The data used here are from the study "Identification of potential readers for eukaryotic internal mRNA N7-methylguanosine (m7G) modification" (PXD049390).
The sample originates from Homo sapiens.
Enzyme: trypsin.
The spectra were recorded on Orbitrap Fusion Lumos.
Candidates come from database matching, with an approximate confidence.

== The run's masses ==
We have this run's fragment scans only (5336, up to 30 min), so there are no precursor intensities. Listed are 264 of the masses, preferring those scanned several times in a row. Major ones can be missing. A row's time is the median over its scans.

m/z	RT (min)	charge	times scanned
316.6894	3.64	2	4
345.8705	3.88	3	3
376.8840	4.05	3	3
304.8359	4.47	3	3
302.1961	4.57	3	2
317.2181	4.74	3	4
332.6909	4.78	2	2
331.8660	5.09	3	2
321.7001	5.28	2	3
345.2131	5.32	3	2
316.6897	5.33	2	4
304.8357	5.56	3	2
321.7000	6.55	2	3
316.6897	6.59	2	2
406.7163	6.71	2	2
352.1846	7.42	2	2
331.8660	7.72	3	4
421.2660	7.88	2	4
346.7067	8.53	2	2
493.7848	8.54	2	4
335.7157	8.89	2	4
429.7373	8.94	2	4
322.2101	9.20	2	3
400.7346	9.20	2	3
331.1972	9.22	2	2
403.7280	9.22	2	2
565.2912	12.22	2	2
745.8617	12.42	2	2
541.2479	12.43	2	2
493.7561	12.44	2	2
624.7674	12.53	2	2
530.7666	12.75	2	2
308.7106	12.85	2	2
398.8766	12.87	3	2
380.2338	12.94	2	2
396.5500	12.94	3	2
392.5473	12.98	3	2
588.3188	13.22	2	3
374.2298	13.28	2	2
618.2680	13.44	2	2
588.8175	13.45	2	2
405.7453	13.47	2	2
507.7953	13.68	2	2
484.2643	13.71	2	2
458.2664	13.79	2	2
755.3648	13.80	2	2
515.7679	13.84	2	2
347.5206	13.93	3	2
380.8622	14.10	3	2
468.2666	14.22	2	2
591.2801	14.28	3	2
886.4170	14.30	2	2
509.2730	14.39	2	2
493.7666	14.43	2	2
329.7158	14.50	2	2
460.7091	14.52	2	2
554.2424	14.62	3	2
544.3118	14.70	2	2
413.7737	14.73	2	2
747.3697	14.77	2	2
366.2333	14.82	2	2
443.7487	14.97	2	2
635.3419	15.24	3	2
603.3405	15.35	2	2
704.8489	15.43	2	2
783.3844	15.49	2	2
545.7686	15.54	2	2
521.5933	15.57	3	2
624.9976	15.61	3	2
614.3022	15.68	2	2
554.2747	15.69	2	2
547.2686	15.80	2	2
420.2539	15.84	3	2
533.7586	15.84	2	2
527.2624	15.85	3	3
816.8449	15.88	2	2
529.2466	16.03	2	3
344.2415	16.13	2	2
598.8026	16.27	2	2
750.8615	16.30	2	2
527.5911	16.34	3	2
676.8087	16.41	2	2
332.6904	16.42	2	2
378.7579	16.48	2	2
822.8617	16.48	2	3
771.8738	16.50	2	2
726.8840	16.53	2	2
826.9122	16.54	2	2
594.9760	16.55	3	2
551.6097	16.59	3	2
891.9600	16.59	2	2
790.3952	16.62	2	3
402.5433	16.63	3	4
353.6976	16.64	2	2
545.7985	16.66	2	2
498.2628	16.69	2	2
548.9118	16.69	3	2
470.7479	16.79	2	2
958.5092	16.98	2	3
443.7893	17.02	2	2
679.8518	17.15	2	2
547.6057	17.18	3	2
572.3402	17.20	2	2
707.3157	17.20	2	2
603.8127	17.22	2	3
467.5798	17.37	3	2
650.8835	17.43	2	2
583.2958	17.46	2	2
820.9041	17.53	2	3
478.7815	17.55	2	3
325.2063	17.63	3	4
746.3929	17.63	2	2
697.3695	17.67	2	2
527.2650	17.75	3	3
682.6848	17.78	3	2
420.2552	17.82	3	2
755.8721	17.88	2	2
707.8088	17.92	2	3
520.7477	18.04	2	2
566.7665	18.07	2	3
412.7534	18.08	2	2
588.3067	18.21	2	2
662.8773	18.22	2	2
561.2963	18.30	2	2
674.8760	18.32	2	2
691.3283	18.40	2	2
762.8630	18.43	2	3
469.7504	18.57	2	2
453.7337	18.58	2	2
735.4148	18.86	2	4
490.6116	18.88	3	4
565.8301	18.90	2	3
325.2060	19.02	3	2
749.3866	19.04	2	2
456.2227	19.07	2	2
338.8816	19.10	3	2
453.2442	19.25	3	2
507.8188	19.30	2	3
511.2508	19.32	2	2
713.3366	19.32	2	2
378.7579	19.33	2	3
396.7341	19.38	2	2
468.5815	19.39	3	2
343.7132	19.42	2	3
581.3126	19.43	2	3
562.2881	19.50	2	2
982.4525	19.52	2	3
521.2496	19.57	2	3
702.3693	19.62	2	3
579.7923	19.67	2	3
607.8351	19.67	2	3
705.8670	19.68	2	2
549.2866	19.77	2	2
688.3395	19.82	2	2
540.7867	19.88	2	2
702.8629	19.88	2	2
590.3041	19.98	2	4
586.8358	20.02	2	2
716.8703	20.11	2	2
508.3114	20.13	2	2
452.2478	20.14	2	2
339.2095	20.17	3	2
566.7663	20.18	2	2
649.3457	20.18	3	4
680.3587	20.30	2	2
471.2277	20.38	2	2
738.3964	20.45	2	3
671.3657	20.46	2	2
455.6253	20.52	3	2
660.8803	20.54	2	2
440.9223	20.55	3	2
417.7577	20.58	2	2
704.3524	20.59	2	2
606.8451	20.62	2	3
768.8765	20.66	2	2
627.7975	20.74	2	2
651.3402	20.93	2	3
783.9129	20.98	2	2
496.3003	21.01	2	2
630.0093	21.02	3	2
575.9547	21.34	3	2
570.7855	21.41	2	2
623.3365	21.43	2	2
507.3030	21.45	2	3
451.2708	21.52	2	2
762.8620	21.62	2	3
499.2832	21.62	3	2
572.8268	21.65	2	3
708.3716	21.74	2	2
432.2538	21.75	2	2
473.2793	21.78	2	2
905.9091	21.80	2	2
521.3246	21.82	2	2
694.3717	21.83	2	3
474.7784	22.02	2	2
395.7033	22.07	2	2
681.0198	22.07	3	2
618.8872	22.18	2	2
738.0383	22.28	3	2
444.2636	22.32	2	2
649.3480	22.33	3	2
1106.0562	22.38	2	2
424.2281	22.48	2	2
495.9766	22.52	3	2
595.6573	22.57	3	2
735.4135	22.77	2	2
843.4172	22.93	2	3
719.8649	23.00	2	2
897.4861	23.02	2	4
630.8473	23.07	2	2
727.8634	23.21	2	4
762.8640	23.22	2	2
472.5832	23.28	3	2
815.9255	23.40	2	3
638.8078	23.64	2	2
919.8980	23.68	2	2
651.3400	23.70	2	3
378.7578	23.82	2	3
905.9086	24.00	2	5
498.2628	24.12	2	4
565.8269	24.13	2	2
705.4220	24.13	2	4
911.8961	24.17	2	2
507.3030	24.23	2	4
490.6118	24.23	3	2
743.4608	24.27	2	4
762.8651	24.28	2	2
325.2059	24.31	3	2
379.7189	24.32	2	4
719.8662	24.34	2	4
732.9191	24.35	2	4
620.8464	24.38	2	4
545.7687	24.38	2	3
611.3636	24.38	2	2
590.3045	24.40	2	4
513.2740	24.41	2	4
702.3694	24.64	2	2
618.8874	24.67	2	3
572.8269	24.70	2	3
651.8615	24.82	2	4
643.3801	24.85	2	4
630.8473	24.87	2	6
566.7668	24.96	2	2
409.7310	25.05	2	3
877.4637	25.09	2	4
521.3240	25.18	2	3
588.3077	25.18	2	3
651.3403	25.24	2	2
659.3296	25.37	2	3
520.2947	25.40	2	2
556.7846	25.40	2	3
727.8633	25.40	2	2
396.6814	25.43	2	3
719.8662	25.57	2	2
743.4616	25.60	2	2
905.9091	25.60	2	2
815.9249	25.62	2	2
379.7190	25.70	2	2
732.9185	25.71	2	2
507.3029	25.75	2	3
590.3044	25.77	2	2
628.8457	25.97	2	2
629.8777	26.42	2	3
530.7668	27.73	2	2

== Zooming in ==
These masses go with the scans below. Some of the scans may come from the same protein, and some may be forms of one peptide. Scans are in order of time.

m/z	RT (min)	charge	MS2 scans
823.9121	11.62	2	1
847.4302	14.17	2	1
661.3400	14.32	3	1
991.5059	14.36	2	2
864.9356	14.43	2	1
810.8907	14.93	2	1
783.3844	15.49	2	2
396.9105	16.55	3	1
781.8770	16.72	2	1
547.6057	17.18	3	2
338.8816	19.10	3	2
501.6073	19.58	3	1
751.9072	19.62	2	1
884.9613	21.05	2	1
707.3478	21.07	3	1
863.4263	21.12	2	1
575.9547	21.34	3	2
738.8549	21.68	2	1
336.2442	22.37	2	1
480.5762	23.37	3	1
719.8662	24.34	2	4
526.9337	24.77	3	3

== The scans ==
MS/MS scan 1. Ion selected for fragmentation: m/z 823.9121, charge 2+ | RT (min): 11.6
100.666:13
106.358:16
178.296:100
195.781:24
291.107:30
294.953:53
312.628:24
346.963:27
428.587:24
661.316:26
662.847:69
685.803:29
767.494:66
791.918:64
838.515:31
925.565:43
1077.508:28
What it could be:
#1 [Acetyl]-M[Oxidation]TENSTSAPAAKPKR 0.60
Protein: Histone H1.0 (H1-0, P07305), if the peptide is right
Ions assigned: [(767.494, "y7"), (791.918, "precursor-CH4SO^2"), (838.515, "y8"), (925.565, "y9")]

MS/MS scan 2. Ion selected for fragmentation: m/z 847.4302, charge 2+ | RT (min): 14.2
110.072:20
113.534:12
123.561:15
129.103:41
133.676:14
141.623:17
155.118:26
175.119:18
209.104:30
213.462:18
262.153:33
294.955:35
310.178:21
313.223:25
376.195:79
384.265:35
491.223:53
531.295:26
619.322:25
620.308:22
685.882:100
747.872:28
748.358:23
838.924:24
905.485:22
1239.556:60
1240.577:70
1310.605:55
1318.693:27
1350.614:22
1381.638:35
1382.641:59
What it could be:
#1 KALAAGGYDVEKN[Deamidated]NSR 0.95
Protein: Histone H1.5 (H1-5, P16401)
Ions assigned: [(175.119, "y1"), (262.153, "y2"), (313.223, "b3"), (376.195, "y3"), (384.265, "b4"), (491.223, "y4"), (619.322, "y5"), (747.872, "y14^2"), (748.358, "y6"), (838.924, "precursor-NH3^2"), (1239.556, "y11"), (1310.605, "y12"), (1381.638, "y13"), (1382.641, "y13 13C")]

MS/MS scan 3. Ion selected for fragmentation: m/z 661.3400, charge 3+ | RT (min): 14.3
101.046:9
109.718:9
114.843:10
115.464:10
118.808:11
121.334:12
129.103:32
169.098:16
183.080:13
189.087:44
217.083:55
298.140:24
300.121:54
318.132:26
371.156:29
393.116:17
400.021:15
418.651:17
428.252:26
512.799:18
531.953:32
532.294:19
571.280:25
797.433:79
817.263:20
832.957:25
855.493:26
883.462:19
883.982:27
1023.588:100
What it could be:
#1 SETAPAETATPAPVEKSPAK 0.90
Protein: Histone H1.5 (H1-5, P16401)
Ions assigned: [(129.103, "y1-H2O"), (169.098, "internal-AP"), (189.087, "a2"), (217.083, "b2"), (298.140, "internal-PAE"), (300.121, "b3-H2O"), (318.132, "b3"), (371.156, "b4-H2O"), (428.252, "y8^2"), (797.433, "y16^2"), (832.957, "y17^2"), (855.493, "y8"), (1023.588, "y10")]

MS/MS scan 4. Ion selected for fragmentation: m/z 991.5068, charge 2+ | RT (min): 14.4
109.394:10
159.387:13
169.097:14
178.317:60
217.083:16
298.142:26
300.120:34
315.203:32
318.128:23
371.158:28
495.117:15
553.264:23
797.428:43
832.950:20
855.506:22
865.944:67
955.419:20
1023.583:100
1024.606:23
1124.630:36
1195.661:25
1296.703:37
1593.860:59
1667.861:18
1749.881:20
Same neutral mass as scan 3, in a different charge state and at about the same time. Recurring here: that scan's b2, b3, y8, y10, y16^2 and y17^2.
What it could be:
#1 SETAPAETATPAPVEKSPAK 0.90
Protein: Histone H1.5 (H1-5, P16401)
Ions assigned: [(169.097, "internal-AP"), (217.083, "b2"), (298.142, "internal-PAE"), (300.120, "b3-H2O"), (315.203, "y3"), (318.128, "b3"), (371.158, "b4-H2O"), (797.428, "y16^2"), (832.950, "y17^2"), (855.506, "y8"), (1023.583, "y10"), (1124.630, "y11"), (1195.661, "y12"), (1296.703, "y13"), (1593.860, "y16")]

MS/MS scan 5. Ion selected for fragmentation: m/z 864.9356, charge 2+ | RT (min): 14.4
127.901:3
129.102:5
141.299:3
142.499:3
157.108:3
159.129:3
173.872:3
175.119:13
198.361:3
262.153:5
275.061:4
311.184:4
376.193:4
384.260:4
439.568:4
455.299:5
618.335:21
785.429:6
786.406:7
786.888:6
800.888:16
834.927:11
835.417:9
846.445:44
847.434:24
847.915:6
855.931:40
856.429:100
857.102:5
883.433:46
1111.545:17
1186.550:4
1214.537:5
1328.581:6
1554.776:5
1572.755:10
What it could be:
#1 KALAAAGYDVEKNNSR with a sodium ion in place of a proton (+21.982 Da); the site is not settled 0.90
Protein: Histone H1.4 (H1-4, P10412) (or a close relative)
Ions assigned: [(157.108, "y1-H2O"), (175.119, "y1"), (262.153, "y2"), (376.193, "y3"), (384.260, "b4"), (455.299, "b5"), (618.335, "y5"), (800.888, "y15^2"), (846.445, "y7"), (855.931, "precursor-H2O^2"), (856.429, "precursor-NH3^2"), (883.433, "b9"), (1111.545, "b11"), (1328.581, "y12-NH3"), (1554.776, "b15")]

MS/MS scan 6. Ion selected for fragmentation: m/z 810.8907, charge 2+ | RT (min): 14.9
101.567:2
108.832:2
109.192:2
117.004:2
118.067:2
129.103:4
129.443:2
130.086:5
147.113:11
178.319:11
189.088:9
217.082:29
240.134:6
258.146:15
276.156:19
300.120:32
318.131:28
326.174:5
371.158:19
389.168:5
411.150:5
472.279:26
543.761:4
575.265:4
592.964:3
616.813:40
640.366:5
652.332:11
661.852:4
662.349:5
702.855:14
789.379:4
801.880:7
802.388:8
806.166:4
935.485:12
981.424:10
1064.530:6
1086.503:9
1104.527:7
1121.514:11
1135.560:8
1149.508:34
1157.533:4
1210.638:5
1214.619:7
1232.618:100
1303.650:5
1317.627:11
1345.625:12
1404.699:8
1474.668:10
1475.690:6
Compared with scan 3, this peptide measures about 361.23 Da lighter. Shared peaks include scan 3's b2 and b3. Moved by the same mass, divided by the ion's charge: scan 3's y16^2 to 616.813 (y12^2 here), y17^2 to 652.332 (y13^2 here).
What it could be:
#1 SETAPAETATPAPVEK with a sodium ion in place of a proton (+21.982 Da); the site is not settled 0.90
Protein: Histone H1.5 (H1-5, P16401)
Ions assigned: [(129.103, "y1-H2O"), (130.086, "y1-NH3"), (147.113, "y1"), (189.088, "a2"), (217.082, "b2"), (240.134, "internal-APA"), (258.146, "y2-H2O"), (276.156, "y2"), (300.120, "b3-H2O"), (318.131, "b3"), (326.174, "internal-PVE"), (371.158, "b4-H2O"), (389.168, "b4"), (472.279, "y4"), (616.813, "y12^2"), (640.366, "y6"), (652.332, "y13^2"), (702.855, "y14^2"), (801.880, "precursor-H2O^2"), (802.388, "precursor-NH3^2"), (981.424, "b10"), (1064.530, "y10"), (1121.514, "a12"), (1135.560, "y11"), (1149.508, "b12"), (1214.619, "y12-H2O"), (1232.618, "y12"), (1303.650, "y13"), (1317.627, "a14"), (1345.625, "b14"), (1404.699, "y14"), (1474.668, "b15")]

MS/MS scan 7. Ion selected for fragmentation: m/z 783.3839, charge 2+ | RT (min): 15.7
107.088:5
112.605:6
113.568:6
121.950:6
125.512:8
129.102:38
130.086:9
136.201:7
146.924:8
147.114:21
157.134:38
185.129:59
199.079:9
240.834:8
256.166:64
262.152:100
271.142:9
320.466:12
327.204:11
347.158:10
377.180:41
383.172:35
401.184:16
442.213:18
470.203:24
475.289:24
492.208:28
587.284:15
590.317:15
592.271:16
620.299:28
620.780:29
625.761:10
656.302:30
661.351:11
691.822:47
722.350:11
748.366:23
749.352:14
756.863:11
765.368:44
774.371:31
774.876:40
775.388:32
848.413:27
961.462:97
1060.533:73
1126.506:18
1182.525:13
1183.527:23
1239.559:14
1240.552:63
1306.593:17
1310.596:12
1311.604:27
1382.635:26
Compared with scan 2, the neutral mass is about 128.09 Da lighter. Recurring here: scan 2's y2, y6, y11 and y12. Shifted by that mass: that scan's b3 to 185.129 (b2 here), b4 to 256.166 (b3 here).
What it could be:
#1 ALAAGGYDVEKNN[Deamidated]SR 0.90
Protein: Histone H1.5 (H1-5, P16401)
Ions assigned: [(157.134, "a2"), (185.129, "b2"), (256.166, "b3"), (262.152, "y2"), (327.204, "b4"), (377.180, "y3"), (748.366, "y6"), (774.371, "precursor-H2O^2"), (774.876, "precursor-NH3^2"), (1239.559, "y11"), (1310.596, "y12")]

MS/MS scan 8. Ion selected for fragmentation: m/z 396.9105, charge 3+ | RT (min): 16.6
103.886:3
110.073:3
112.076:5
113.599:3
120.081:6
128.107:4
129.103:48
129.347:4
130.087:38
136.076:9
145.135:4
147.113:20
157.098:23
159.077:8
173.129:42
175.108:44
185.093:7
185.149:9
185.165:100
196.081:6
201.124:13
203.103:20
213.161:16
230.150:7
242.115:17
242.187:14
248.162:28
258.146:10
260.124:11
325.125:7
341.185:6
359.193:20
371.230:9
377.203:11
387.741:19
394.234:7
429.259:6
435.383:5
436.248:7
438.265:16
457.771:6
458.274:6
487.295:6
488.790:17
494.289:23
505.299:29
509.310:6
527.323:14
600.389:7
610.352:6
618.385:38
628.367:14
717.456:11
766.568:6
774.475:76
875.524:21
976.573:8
What it could be:
#1 LVTTGVLKQ[Deamidated]TK 0.99
Protein: Histone H1.0 (H1-0, P07305)
Ions assigned: [(129.103, "y1-H2O"), (130.087, "y1-NH3"), (147.113, "y1"), (157.098, "internal-GV"), (159.077, "internal-TG"), (173.129, "internal-VT-CO"), (175.108, "internal-TT-CO"), (185.093, "internal-TT-H2O"), (185.165, "a2"), (201.124, "internal-VT"), (203.103, "internal-TT"), (213.161, "b2"), (230.150, "y2-H2O"), (242.115, "internal-TTG-H2O"), (242.187, "internal-LK"), (248.162, "y2"), (258.146, "internal-KQ[Deamidated]"), (260.124, "internal-TTG"), (359.193, "y3-H2O"), (371.230, "internal-LKQ[Deamidated]"), (377.203, "y3"), (387.741, "y7^2"), (429.259, "y8-H2O^2"), (438.265, "y8^2"), (488.790, "y9^2"), (505.299, "y4"), (618.385, "y5"), (717.456, "y6"), (774.475, "y7"), (875.524, "y8"), (976.573, "y9")]

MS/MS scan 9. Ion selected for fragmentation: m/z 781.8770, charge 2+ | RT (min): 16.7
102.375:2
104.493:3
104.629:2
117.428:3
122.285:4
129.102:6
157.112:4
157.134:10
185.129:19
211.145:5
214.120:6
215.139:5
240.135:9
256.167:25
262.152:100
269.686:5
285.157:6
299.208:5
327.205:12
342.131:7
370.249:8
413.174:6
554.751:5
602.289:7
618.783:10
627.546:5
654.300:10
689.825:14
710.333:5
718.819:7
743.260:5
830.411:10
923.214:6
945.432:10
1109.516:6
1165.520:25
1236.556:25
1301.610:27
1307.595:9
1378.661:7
What it could be: none found

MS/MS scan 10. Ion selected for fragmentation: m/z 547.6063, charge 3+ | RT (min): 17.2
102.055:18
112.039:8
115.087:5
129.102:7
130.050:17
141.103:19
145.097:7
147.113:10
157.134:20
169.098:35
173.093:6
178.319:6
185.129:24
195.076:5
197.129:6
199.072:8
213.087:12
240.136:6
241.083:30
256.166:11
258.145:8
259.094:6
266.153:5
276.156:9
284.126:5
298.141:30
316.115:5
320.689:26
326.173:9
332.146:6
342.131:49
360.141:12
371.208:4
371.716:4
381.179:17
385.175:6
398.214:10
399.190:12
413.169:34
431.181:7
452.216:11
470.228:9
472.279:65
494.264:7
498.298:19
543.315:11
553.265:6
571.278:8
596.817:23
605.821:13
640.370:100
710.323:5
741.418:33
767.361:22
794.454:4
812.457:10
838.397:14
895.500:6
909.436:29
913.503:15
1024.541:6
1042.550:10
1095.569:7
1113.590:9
Against scan 6, the neutral mass is about 20.03 Da heavier. Shared peaks include scan 6's y1, y2, y4 and y6.
What it could be:
#1 [Acetyl]-SETAPAETATPAPVEK 0.99
Protein: Histone H1.5 (H1-5, P16401)
Ions assigned: [(102.055, "a1"), (129.102, "y1-H2O"), (130.050, "b1"), (141.103, "internal-AP-CO"), (145.097, "internal-TA-CO"), (147.113, "y1"), (169.098, "internal-AP"), (173.093, "internal-TA"), (197.129, "internal-PV"), (240.136, "internal-APA"), (241.083, "b2-H2O"), (258.145, "y2-H2O"), (259.094, "b2"), (266.153, "internal-PAP"), (276.156, "y2"), (298.141, "internal-PAE"), (320.689, "y6^2"), (326.173, "internal-PVE"), (332.146, "a3"), (342.131, "b3-H2O"), (360.141, "b3"), (371.208, "y7^2"), (398.214, "y8-NH3^2"), (399.190, "internal-ETAP"), (413.169, "b4-H2O"), (431.181, "b4"), (470.228, "internal-PAETA"), (472.279, "y4"), (494.264, "internal-PAPVE"), (543.315, "y5"), (571.278, "internal-PAETAT"), (596.817, "y12-H2O^2"), (605.821, "y12^2"), (640.370, "y6"), (741.418, "y7"), (794.454, "y8-H2O"), (812.457, "y8"), (895.500, "y9-H2O"), (913.503, "y9"), (1024.541, "y10-H2O"), (1042.550, "y10"), (1095.569, "y11-H2O"), (1113.590, "y11")]
Probably mixed in: ALAAGGYDVEK [z=2] - b2 185.129, b3 256.166, y7 767.361, y8 838.397, y9 909.436

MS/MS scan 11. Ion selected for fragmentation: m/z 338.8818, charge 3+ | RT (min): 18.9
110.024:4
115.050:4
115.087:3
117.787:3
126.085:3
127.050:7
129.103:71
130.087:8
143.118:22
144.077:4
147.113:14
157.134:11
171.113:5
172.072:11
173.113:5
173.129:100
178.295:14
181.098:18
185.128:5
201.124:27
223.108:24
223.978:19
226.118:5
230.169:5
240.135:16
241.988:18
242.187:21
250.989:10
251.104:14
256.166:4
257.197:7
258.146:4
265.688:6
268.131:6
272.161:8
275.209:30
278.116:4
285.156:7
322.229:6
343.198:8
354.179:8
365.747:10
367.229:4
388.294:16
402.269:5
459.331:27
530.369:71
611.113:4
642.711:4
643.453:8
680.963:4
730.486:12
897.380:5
What it could be:
#1 NGLSLAALKK 0.99
Protein: Histone H1.5 (H1-5, P16401)
Ions assigned: [(129.103, "y1-H2O"), (130.087, "y1-NH3"), (144.077, "a2"), (147.113, "y1"), (172.072, "b2"), (230.169, "y4^2"), (240.135, "internal-GLS-H2O"), (256.166, "internal-LAA"), (257.197, "y2-H2O"), (258.146, "internal-GLS"), (265.688, "y5^2"), (268.131, "b3-NH3"), (272.161, "internal-SLA"), (275.209, "y2"), (285.156, "b3"), (322.229, "y6^2"), (343.198, "internal-SLAA"), (354.179, "b4-H2O"), (365.747, "y7^2"), (388.294, "y3"), (459.331, "y4"), (530.369, "y5"), (643.453, "y6"), (730.486, "y7")]

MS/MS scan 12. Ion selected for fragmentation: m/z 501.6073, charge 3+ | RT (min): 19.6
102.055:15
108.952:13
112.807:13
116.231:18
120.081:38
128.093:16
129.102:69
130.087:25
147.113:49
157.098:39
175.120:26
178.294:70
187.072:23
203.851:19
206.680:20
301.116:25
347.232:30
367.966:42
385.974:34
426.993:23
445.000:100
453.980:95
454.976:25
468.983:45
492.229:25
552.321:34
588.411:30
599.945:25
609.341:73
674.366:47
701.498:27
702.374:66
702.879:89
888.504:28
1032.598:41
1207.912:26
What it could be:
#1 VGENADSQ[Deamidated]IKLSIK 0.95
Protein: Histone H1.0 (H1-0, P07305)
Ions assigned: [(102.055, "immonium E"), (129.102, "a2"), (130.087, "y1-NH3"), (147.113, "y1"), (157.098, "b2"), (301.116, "internal-GEN"), (347.232, "y3"), (552.321, "y10^2"), (588.411, "y5"), (609.341, "y11^2"), (701.498, "y6"), (702.374, "y13^2"), (702.879, "y13^2 13C"), (1032.598, "y9")]

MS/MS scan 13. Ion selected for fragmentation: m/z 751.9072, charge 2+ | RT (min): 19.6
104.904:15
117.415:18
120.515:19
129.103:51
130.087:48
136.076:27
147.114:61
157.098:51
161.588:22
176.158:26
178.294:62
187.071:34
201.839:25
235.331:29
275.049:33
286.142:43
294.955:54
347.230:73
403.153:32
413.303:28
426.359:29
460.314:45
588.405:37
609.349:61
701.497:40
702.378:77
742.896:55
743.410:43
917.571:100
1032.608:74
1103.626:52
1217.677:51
Same neutral mass as scan 12, in a different charge state and at about the same time. Shared peaks include scan 12's b2, y1, y3, y5, y6, y9, y11^2 and y13^2.
What it could be:
#1 VGENADSQ[Deamidated]IKLSIK 0.98
Protein: Histone H1.0 (H1-0, P07305)
Ions assigned: [(129.103, "a2"), (130.087, "y1-NH3"), (147.114, "y1"), (157.098, "b2"), (187.071, "internal-GE"), (286.142, "b3"), (347.230, "y3"), (460.314, "y4"), (588.405, "y5"), (609.349, "y11^2"), (701.497, "y6"), (702.378, "y13^2"), (742.896, "precursor-H2O^2"), (917.571, "y8"), (1032.608, "y9"), (1103.626, "y10"), (1217.677, "y11")]

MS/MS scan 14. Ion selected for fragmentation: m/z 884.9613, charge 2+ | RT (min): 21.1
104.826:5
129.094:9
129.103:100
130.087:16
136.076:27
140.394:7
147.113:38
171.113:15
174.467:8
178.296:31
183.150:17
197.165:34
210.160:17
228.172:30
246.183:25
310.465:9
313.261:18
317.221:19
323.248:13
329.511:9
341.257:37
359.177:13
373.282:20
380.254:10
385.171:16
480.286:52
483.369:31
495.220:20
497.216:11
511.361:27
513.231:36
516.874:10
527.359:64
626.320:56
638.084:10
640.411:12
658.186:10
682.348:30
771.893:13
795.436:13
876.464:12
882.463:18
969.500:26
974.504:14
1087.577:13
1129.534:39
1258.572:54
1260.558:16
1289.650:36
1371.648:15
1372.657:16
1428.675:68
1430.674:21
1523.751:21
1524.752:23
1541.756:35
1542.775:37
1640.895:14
What it could be:
#1 KVIGIEC[Carbamidomethyl]SSISDYAVK 0.99
Protein: Protein arginine N-methyltransferase 1 (PRMT1, Q99873)
Ions assigned: [(129.103, "y1-H2O"), (130.087, "y1-NH3"), (136.076, "immonium Y"), (147.113, "y1"), (171.113, "internal-IG"), (210.160, "b2-H2O"), (228.172, "b2"), (246.183, "y2"), (313.261, "a3"), (317.221, "y3"), (323.248, "b3-H2O"), (341.257, "b3"), (480.286, "y4"), (483.369, "a5"), (511.361, "b5"), (640.411, "b6"), (682.348, "y6"), (795.436, "y7"), (876.464, "precursor-NH3^2"), (882.463, "y8"), (969.500, "y9"), (974.504, "b9"), (1087.577, "b10"), (1129.534, "y10"), (1258.572, "y11"), (1289.650, "b12"), (1371.648, "y12"), (1372.657, "y12 13C"), (1428.675, "y13"), (1523.751, "b14"), (1524.752, "y14-NH3"), (1541.756, "y14")]

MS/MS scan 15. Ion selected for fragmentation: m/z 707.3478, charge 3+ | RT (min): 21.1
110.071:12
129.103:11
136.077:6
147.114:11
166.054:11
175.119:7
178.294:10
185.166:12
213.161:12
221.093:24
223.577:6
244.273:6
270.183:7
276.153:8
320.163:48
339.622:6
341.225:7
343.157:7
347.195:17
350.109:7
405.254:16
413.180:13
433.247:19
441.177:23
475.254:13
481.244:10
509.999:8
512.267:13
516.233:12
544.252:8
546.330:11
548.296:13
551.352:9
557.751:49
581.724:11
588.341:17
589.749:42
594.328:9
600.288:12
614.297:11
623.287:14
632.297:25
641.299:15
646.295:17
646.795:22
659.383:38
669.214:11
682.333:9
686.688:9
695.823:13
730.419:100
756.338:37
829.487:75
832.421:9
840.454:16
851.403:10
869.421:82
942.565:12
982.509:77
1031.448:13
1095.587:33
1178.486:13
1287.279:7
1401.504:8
What it could be:
#1 STDHPKYSDM[Oxidation]IVAAIQAEK 0.99
Protein: Histone H1.0 (H1-0, P07305)
Ions assigned: [(110.071, "immonium H"), (129.103, "y1-H2O"), (136.077, "immonium Y"), (147.114, "y1"), (221.093, "b4^2"), (276.153, "y2"), (347.195, "y3"), (413.180, "a4"), (441.177, "b4"), (475.254, "y4"), (516.233, "b9^2"), (588.341, "y5"), (589.749, "b10^2"), (646.295, "b11^2"), (646.795, "b11^2 13C"), (659.383, "y6"), (695.823, "b12^2"), (730.419, "y7"), (829.487, "y8"), (840.454, "y15^2"), (942.565, "y9"), (1031.448, "b9"), (1178.486, "b10")]

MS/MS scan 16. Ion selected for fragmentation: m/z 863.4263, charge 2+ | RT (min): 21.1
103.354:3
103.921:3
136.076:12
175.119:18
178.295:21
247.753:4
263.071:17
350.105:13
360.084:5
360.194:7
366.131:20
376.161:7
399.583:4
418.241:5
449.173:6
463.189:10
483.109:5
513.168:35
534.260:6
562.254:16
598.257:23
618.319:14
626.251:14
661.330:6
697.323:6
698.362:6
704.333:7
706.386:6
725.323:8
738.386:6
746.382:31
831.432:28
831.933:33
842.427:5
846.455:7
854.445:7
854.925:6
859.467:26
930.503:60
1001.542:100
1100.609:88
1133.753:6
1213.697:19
What it could be:
#1 YSDM[Oxidation]IVAAIQAEKN[Deamidated]R 0.95
Protein: Histone H1.0 (H1-0, P07305)
Ions assigned: [(136.076, "immonium Y"), (175.119, "y1"), (263.071, "internal-DM[Oxidation]"), (350.105, "internal-SDM[Oxidation]"), (360.194, "internal-M[Oxidation]IV"), (366.131, "b3"), (418.241, "y3"), (463.189, "internal-SDM[Oxidation]I"), (513.168, "b4"), (562.254, "b5-CH4SO"), (598.257, "a5"), (618.319, "y5"), (626.251, "b5"), (697.323, "a6"), (706.386, "y13-CH4SO^2"), (725.323, "b6"), (738.386, "y13^2"), (746.382, "y6"), (831.432, "precursor-CH4SO^2"), (831.933, "precursor-CH4SO^2 13C"), (854.925, "precursor-NH3^2"), (859.467, "y7"), (930.503, "y8"), (1001.542, "y9"), (1100.609, "y10"), (1213.697, "y11")]

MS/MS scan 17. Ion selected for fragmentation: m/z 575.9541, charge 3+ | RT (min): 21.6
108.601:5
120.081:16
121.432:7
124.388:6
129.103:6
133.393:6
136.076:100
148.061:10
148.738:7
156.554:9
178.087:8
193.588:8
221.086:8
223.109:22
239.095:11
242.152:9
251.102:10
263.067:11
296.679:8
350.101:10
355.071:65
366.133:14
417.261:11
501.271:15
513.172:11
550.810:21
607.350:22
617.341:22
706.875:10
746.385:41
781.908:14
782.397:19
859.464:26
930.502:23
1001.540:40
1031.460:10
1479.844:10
Same neutral mass as scan 16, in a different charge state and at about the same time. A modification may sit on another residue here, which would move the fragments between the two sites. Shared peaks include that scan's b3, b4, y6, y7, y8 and y9.
What it could be:
#1 YSDM[Oxidation]IVAAIQ[Deamidated]AEKNR 0.99
Protein: Histone H1.0 (H1-0, P07305)
Ions assigned: [(136.076, "immonium Y"), (223.109, "a2"), (242.152, "internal-VAA"), (251.102, "b2"), (350.101, "internal-SDM[Oxidation]"), (366.133, "b3"), (417.261, "y3"), (501.271, "y9^2"), (513.172, "b4"), (550.810, "y10^2"), (607.350, "y11^2"), (617.341, "y5"), (746.385, "y6"), (781.908, "y14^2"), (859.464, "y7"), (930.502, "y8"), (1001.540, "y9")]

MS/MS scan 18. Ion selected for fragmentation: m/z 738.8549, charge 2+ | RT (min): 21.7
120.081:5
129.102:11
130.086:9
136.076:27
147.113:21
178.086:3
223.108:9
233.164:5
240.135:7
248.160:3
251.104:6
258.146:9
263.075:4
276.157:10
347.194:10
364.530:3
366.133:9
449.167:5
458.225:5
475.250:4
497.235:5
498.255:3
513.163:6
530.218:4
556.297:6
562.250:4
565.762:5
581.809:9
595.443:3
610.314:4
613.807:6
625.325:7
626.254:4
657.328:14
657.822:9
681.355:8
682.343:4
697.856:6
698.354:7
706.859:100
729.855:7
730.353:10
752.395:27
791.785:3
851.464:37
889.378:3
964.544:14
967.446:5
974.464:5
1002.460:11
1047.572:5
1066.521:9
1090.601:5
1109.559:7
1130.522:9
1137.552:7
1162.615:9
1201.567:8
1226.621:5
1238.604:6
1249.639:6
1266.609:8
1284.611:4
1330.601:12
What it could be: no peptide assigned

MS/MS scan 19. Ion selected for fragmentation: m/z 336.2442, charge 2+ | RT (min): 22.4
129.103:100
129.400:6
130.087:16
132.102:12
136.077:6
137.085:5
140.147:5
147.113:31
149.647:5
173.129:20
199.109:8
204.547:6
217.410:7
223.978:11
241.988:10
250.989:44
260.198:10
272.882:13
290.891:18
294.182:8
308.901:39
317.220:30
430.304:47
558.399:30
What it could be: unidentified

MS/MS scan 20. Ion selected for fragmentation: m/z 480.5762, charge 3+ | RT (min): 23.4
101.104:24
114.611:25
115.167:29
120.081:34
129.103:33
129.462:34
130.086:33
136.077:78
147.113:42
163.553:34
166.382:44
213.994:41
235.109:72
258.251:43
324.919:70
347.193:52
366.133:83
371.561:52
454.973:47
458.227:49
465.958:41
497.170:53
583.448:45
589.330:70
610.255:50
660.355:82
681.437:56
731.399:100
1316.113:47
What it could be:
#1 YSDMIVAAIQ[Deamidated]AEK 0.95
Protein: Histone H1.0 (H1-0, P07305)
Ions assigned: [(129.103, "y1-H2O"), (130.086, "y1-NH3"), (136.077, "immonium Y"), (147.113, "y1"), (347.193, "y3"), (366.133, "b3"), (458.227, "y4-H2O"), (497.170, "b4"), (589.330, "y5"), (610.255, "b5"), (660.355, "y6"), (731.399, "y7")]

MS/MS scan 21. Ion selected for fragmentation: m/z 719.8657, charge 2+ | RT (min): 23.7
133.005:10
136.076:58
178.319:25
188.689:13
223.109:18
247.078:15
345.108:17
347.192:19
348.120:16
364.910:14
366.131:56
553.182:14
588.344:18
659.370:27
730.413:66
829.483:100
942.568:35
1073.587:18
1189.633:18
Compared with scan 20, this peptide measures about 0.99 Da lighter. Shared peaks include scan 20's b3 and y3. Moved by the same mass: scan 20's y5 to 588.344, y6 to 659.370, y7 to 730.413.
What it could be:
#1 YSDMIVAAIQAEK 0.99
Protein: Histone H1.0 (H1-0, P07305)
Ions assigned: [(136.076, "immonium Y"), (223.109, "a2"), (247.078, "internal-DM"), (347.192, "y3"), (348.120, "b3-H2O"), (366.131, "b3"), (588.344, "y5"), (659.370, "y6"), (730.413, "y7"), (829.483, "y8"), (942.568, "y9"), (1073.587, "y10")]

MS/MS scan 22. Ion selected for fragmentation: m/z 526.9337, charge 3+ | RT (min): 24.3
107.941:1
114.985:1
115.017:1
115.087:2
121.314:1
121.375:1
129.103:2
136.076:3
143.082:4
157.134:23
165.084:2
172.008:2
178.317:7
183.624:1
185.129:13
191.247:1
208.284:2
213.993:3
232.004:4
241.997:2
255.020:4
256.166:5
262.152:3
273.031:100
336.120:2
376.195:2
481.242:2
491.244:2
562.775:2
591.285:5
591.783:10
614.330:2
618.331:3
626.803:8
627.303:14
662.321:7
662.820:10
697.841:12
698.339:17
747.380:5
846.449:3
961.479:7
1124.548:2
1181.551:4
Against scan 5, this peptide measures about 150.08 Da lighter. Shared peaks include scan 5's y2, y3 and y7. Shifted by that mass: that scan's b11 to 961.479 (b10 here).
What it could be:
#1 ALAAAGYDVEKNNSR 0.99
Protein: Histone H1.4 (H1-4, P10412) (or a close relative)
Ions assigned: [(136.076, "immonium Y"), (157.134, "a2"), (185.129, "b2"), (256.166, "b3"), (262.152, "y2"), (336.120, "internal-GYD"), (376.195, "y3"), (481.242, "y8^2"), (562.775, "y9^2"), (591.285, "y10^2"), (618.331, "b7"), (626.803, "y11^2"), (662.321, "y12^2"), (662.820, "y12^2 13C"), (697.841, "y13^2"), (698.339, "y13^2 13C"), (747.380, "y6"), (846.449, "y7"), (961.479, "b10"), (1124.548, "y9"), (1181.551, "y10")]

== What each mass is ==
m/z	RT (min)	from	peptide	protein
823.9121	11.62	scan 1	[Acetyl]-M[Oxidation]TENSTSAPAAKPKR (uncertain)	H1-0, if the peptide is right
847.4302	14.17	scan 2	KALAAGGYDVEKN[Deamidated]NSR	H1-5
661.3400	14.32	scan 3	SETAPAETATPAPVEKSPAK	H1-5
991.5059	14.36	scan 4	SETAPAETATPAPVEKSPAK	H1-5
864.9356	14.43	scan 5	KALAAAGYDVEKNNSR plus a sodium ion in place of a proton (+21.982 Da), site not determined	H1-4 (or a close relative)
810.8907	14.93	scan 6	SETAPAETATPAPVEK with a sodium ion in place of a proton (+21.982 Da) (unlocalised)	H1-5
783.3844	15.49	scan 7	ALAAGGYDVEKNN[Deamidated]SR	H1-5
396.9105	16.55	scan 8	LVTTGVLKQ[Deamidated]TK	H1-0
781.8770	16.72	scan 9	unassigned	-
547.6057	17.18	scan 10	[Acetyl]-SETAPAETATPAPVEK	H1-5
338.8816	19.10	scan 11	NGLSLAALKK	H1-5
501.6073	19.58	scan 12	VGENADSQ[Deamidated]IKLSIK	H1-0
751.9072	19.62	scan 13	VGENADSQ[Deamidated]IKLSIK	H1-0
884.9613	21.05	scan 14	KVIGIEC[Carbamidomethyl]SSISDYAVK	PRMT1
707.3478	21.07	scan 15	STDHPKYSDM[Oxidation]IVAAIQAEK	H1-0
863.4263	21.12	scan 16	YSDM[Oxidation]IVAAIQAEKN[Deamidated]R	H1-0
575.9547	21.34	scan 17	YSDM[Oxidation]IVAAIQ[Deamidated]AEKNR	H1-0
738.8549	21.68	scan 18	unassigned	-
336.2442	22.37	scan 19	unassigned	-
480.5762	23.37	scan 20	YSDMIVAAIQ[Deamidated]AEK	H1-0
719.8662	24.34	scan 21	YSDMIVAAIQAEK	H1-0
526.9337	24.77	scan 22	ALAAAGYDVEKNNSR	H1-4 (or a close relative)

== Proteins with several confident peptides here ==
- Scans 2, 3, 4, 6, 7, 10 and 11: 5 peptides of Histone H1.5 (H1-5, P16401). These scans cover residues 2-21 and 58-82 of its 226 residues.
- Scans 5 and 22: 2 peptides of Histone H1.4 (H1-4, P10412). These scans cover residues 64-79 of its 219 residues. Each could also come from a close relative.
- Scans 8, 12, 13, 15, 16, 17, 20 and 21: 5 peptides of Histone H1.0 (H1-0, P07305). These scans cover residues 22-42, 60-73 and 75-85 of its 194 residues. Scan 1 may belong here too.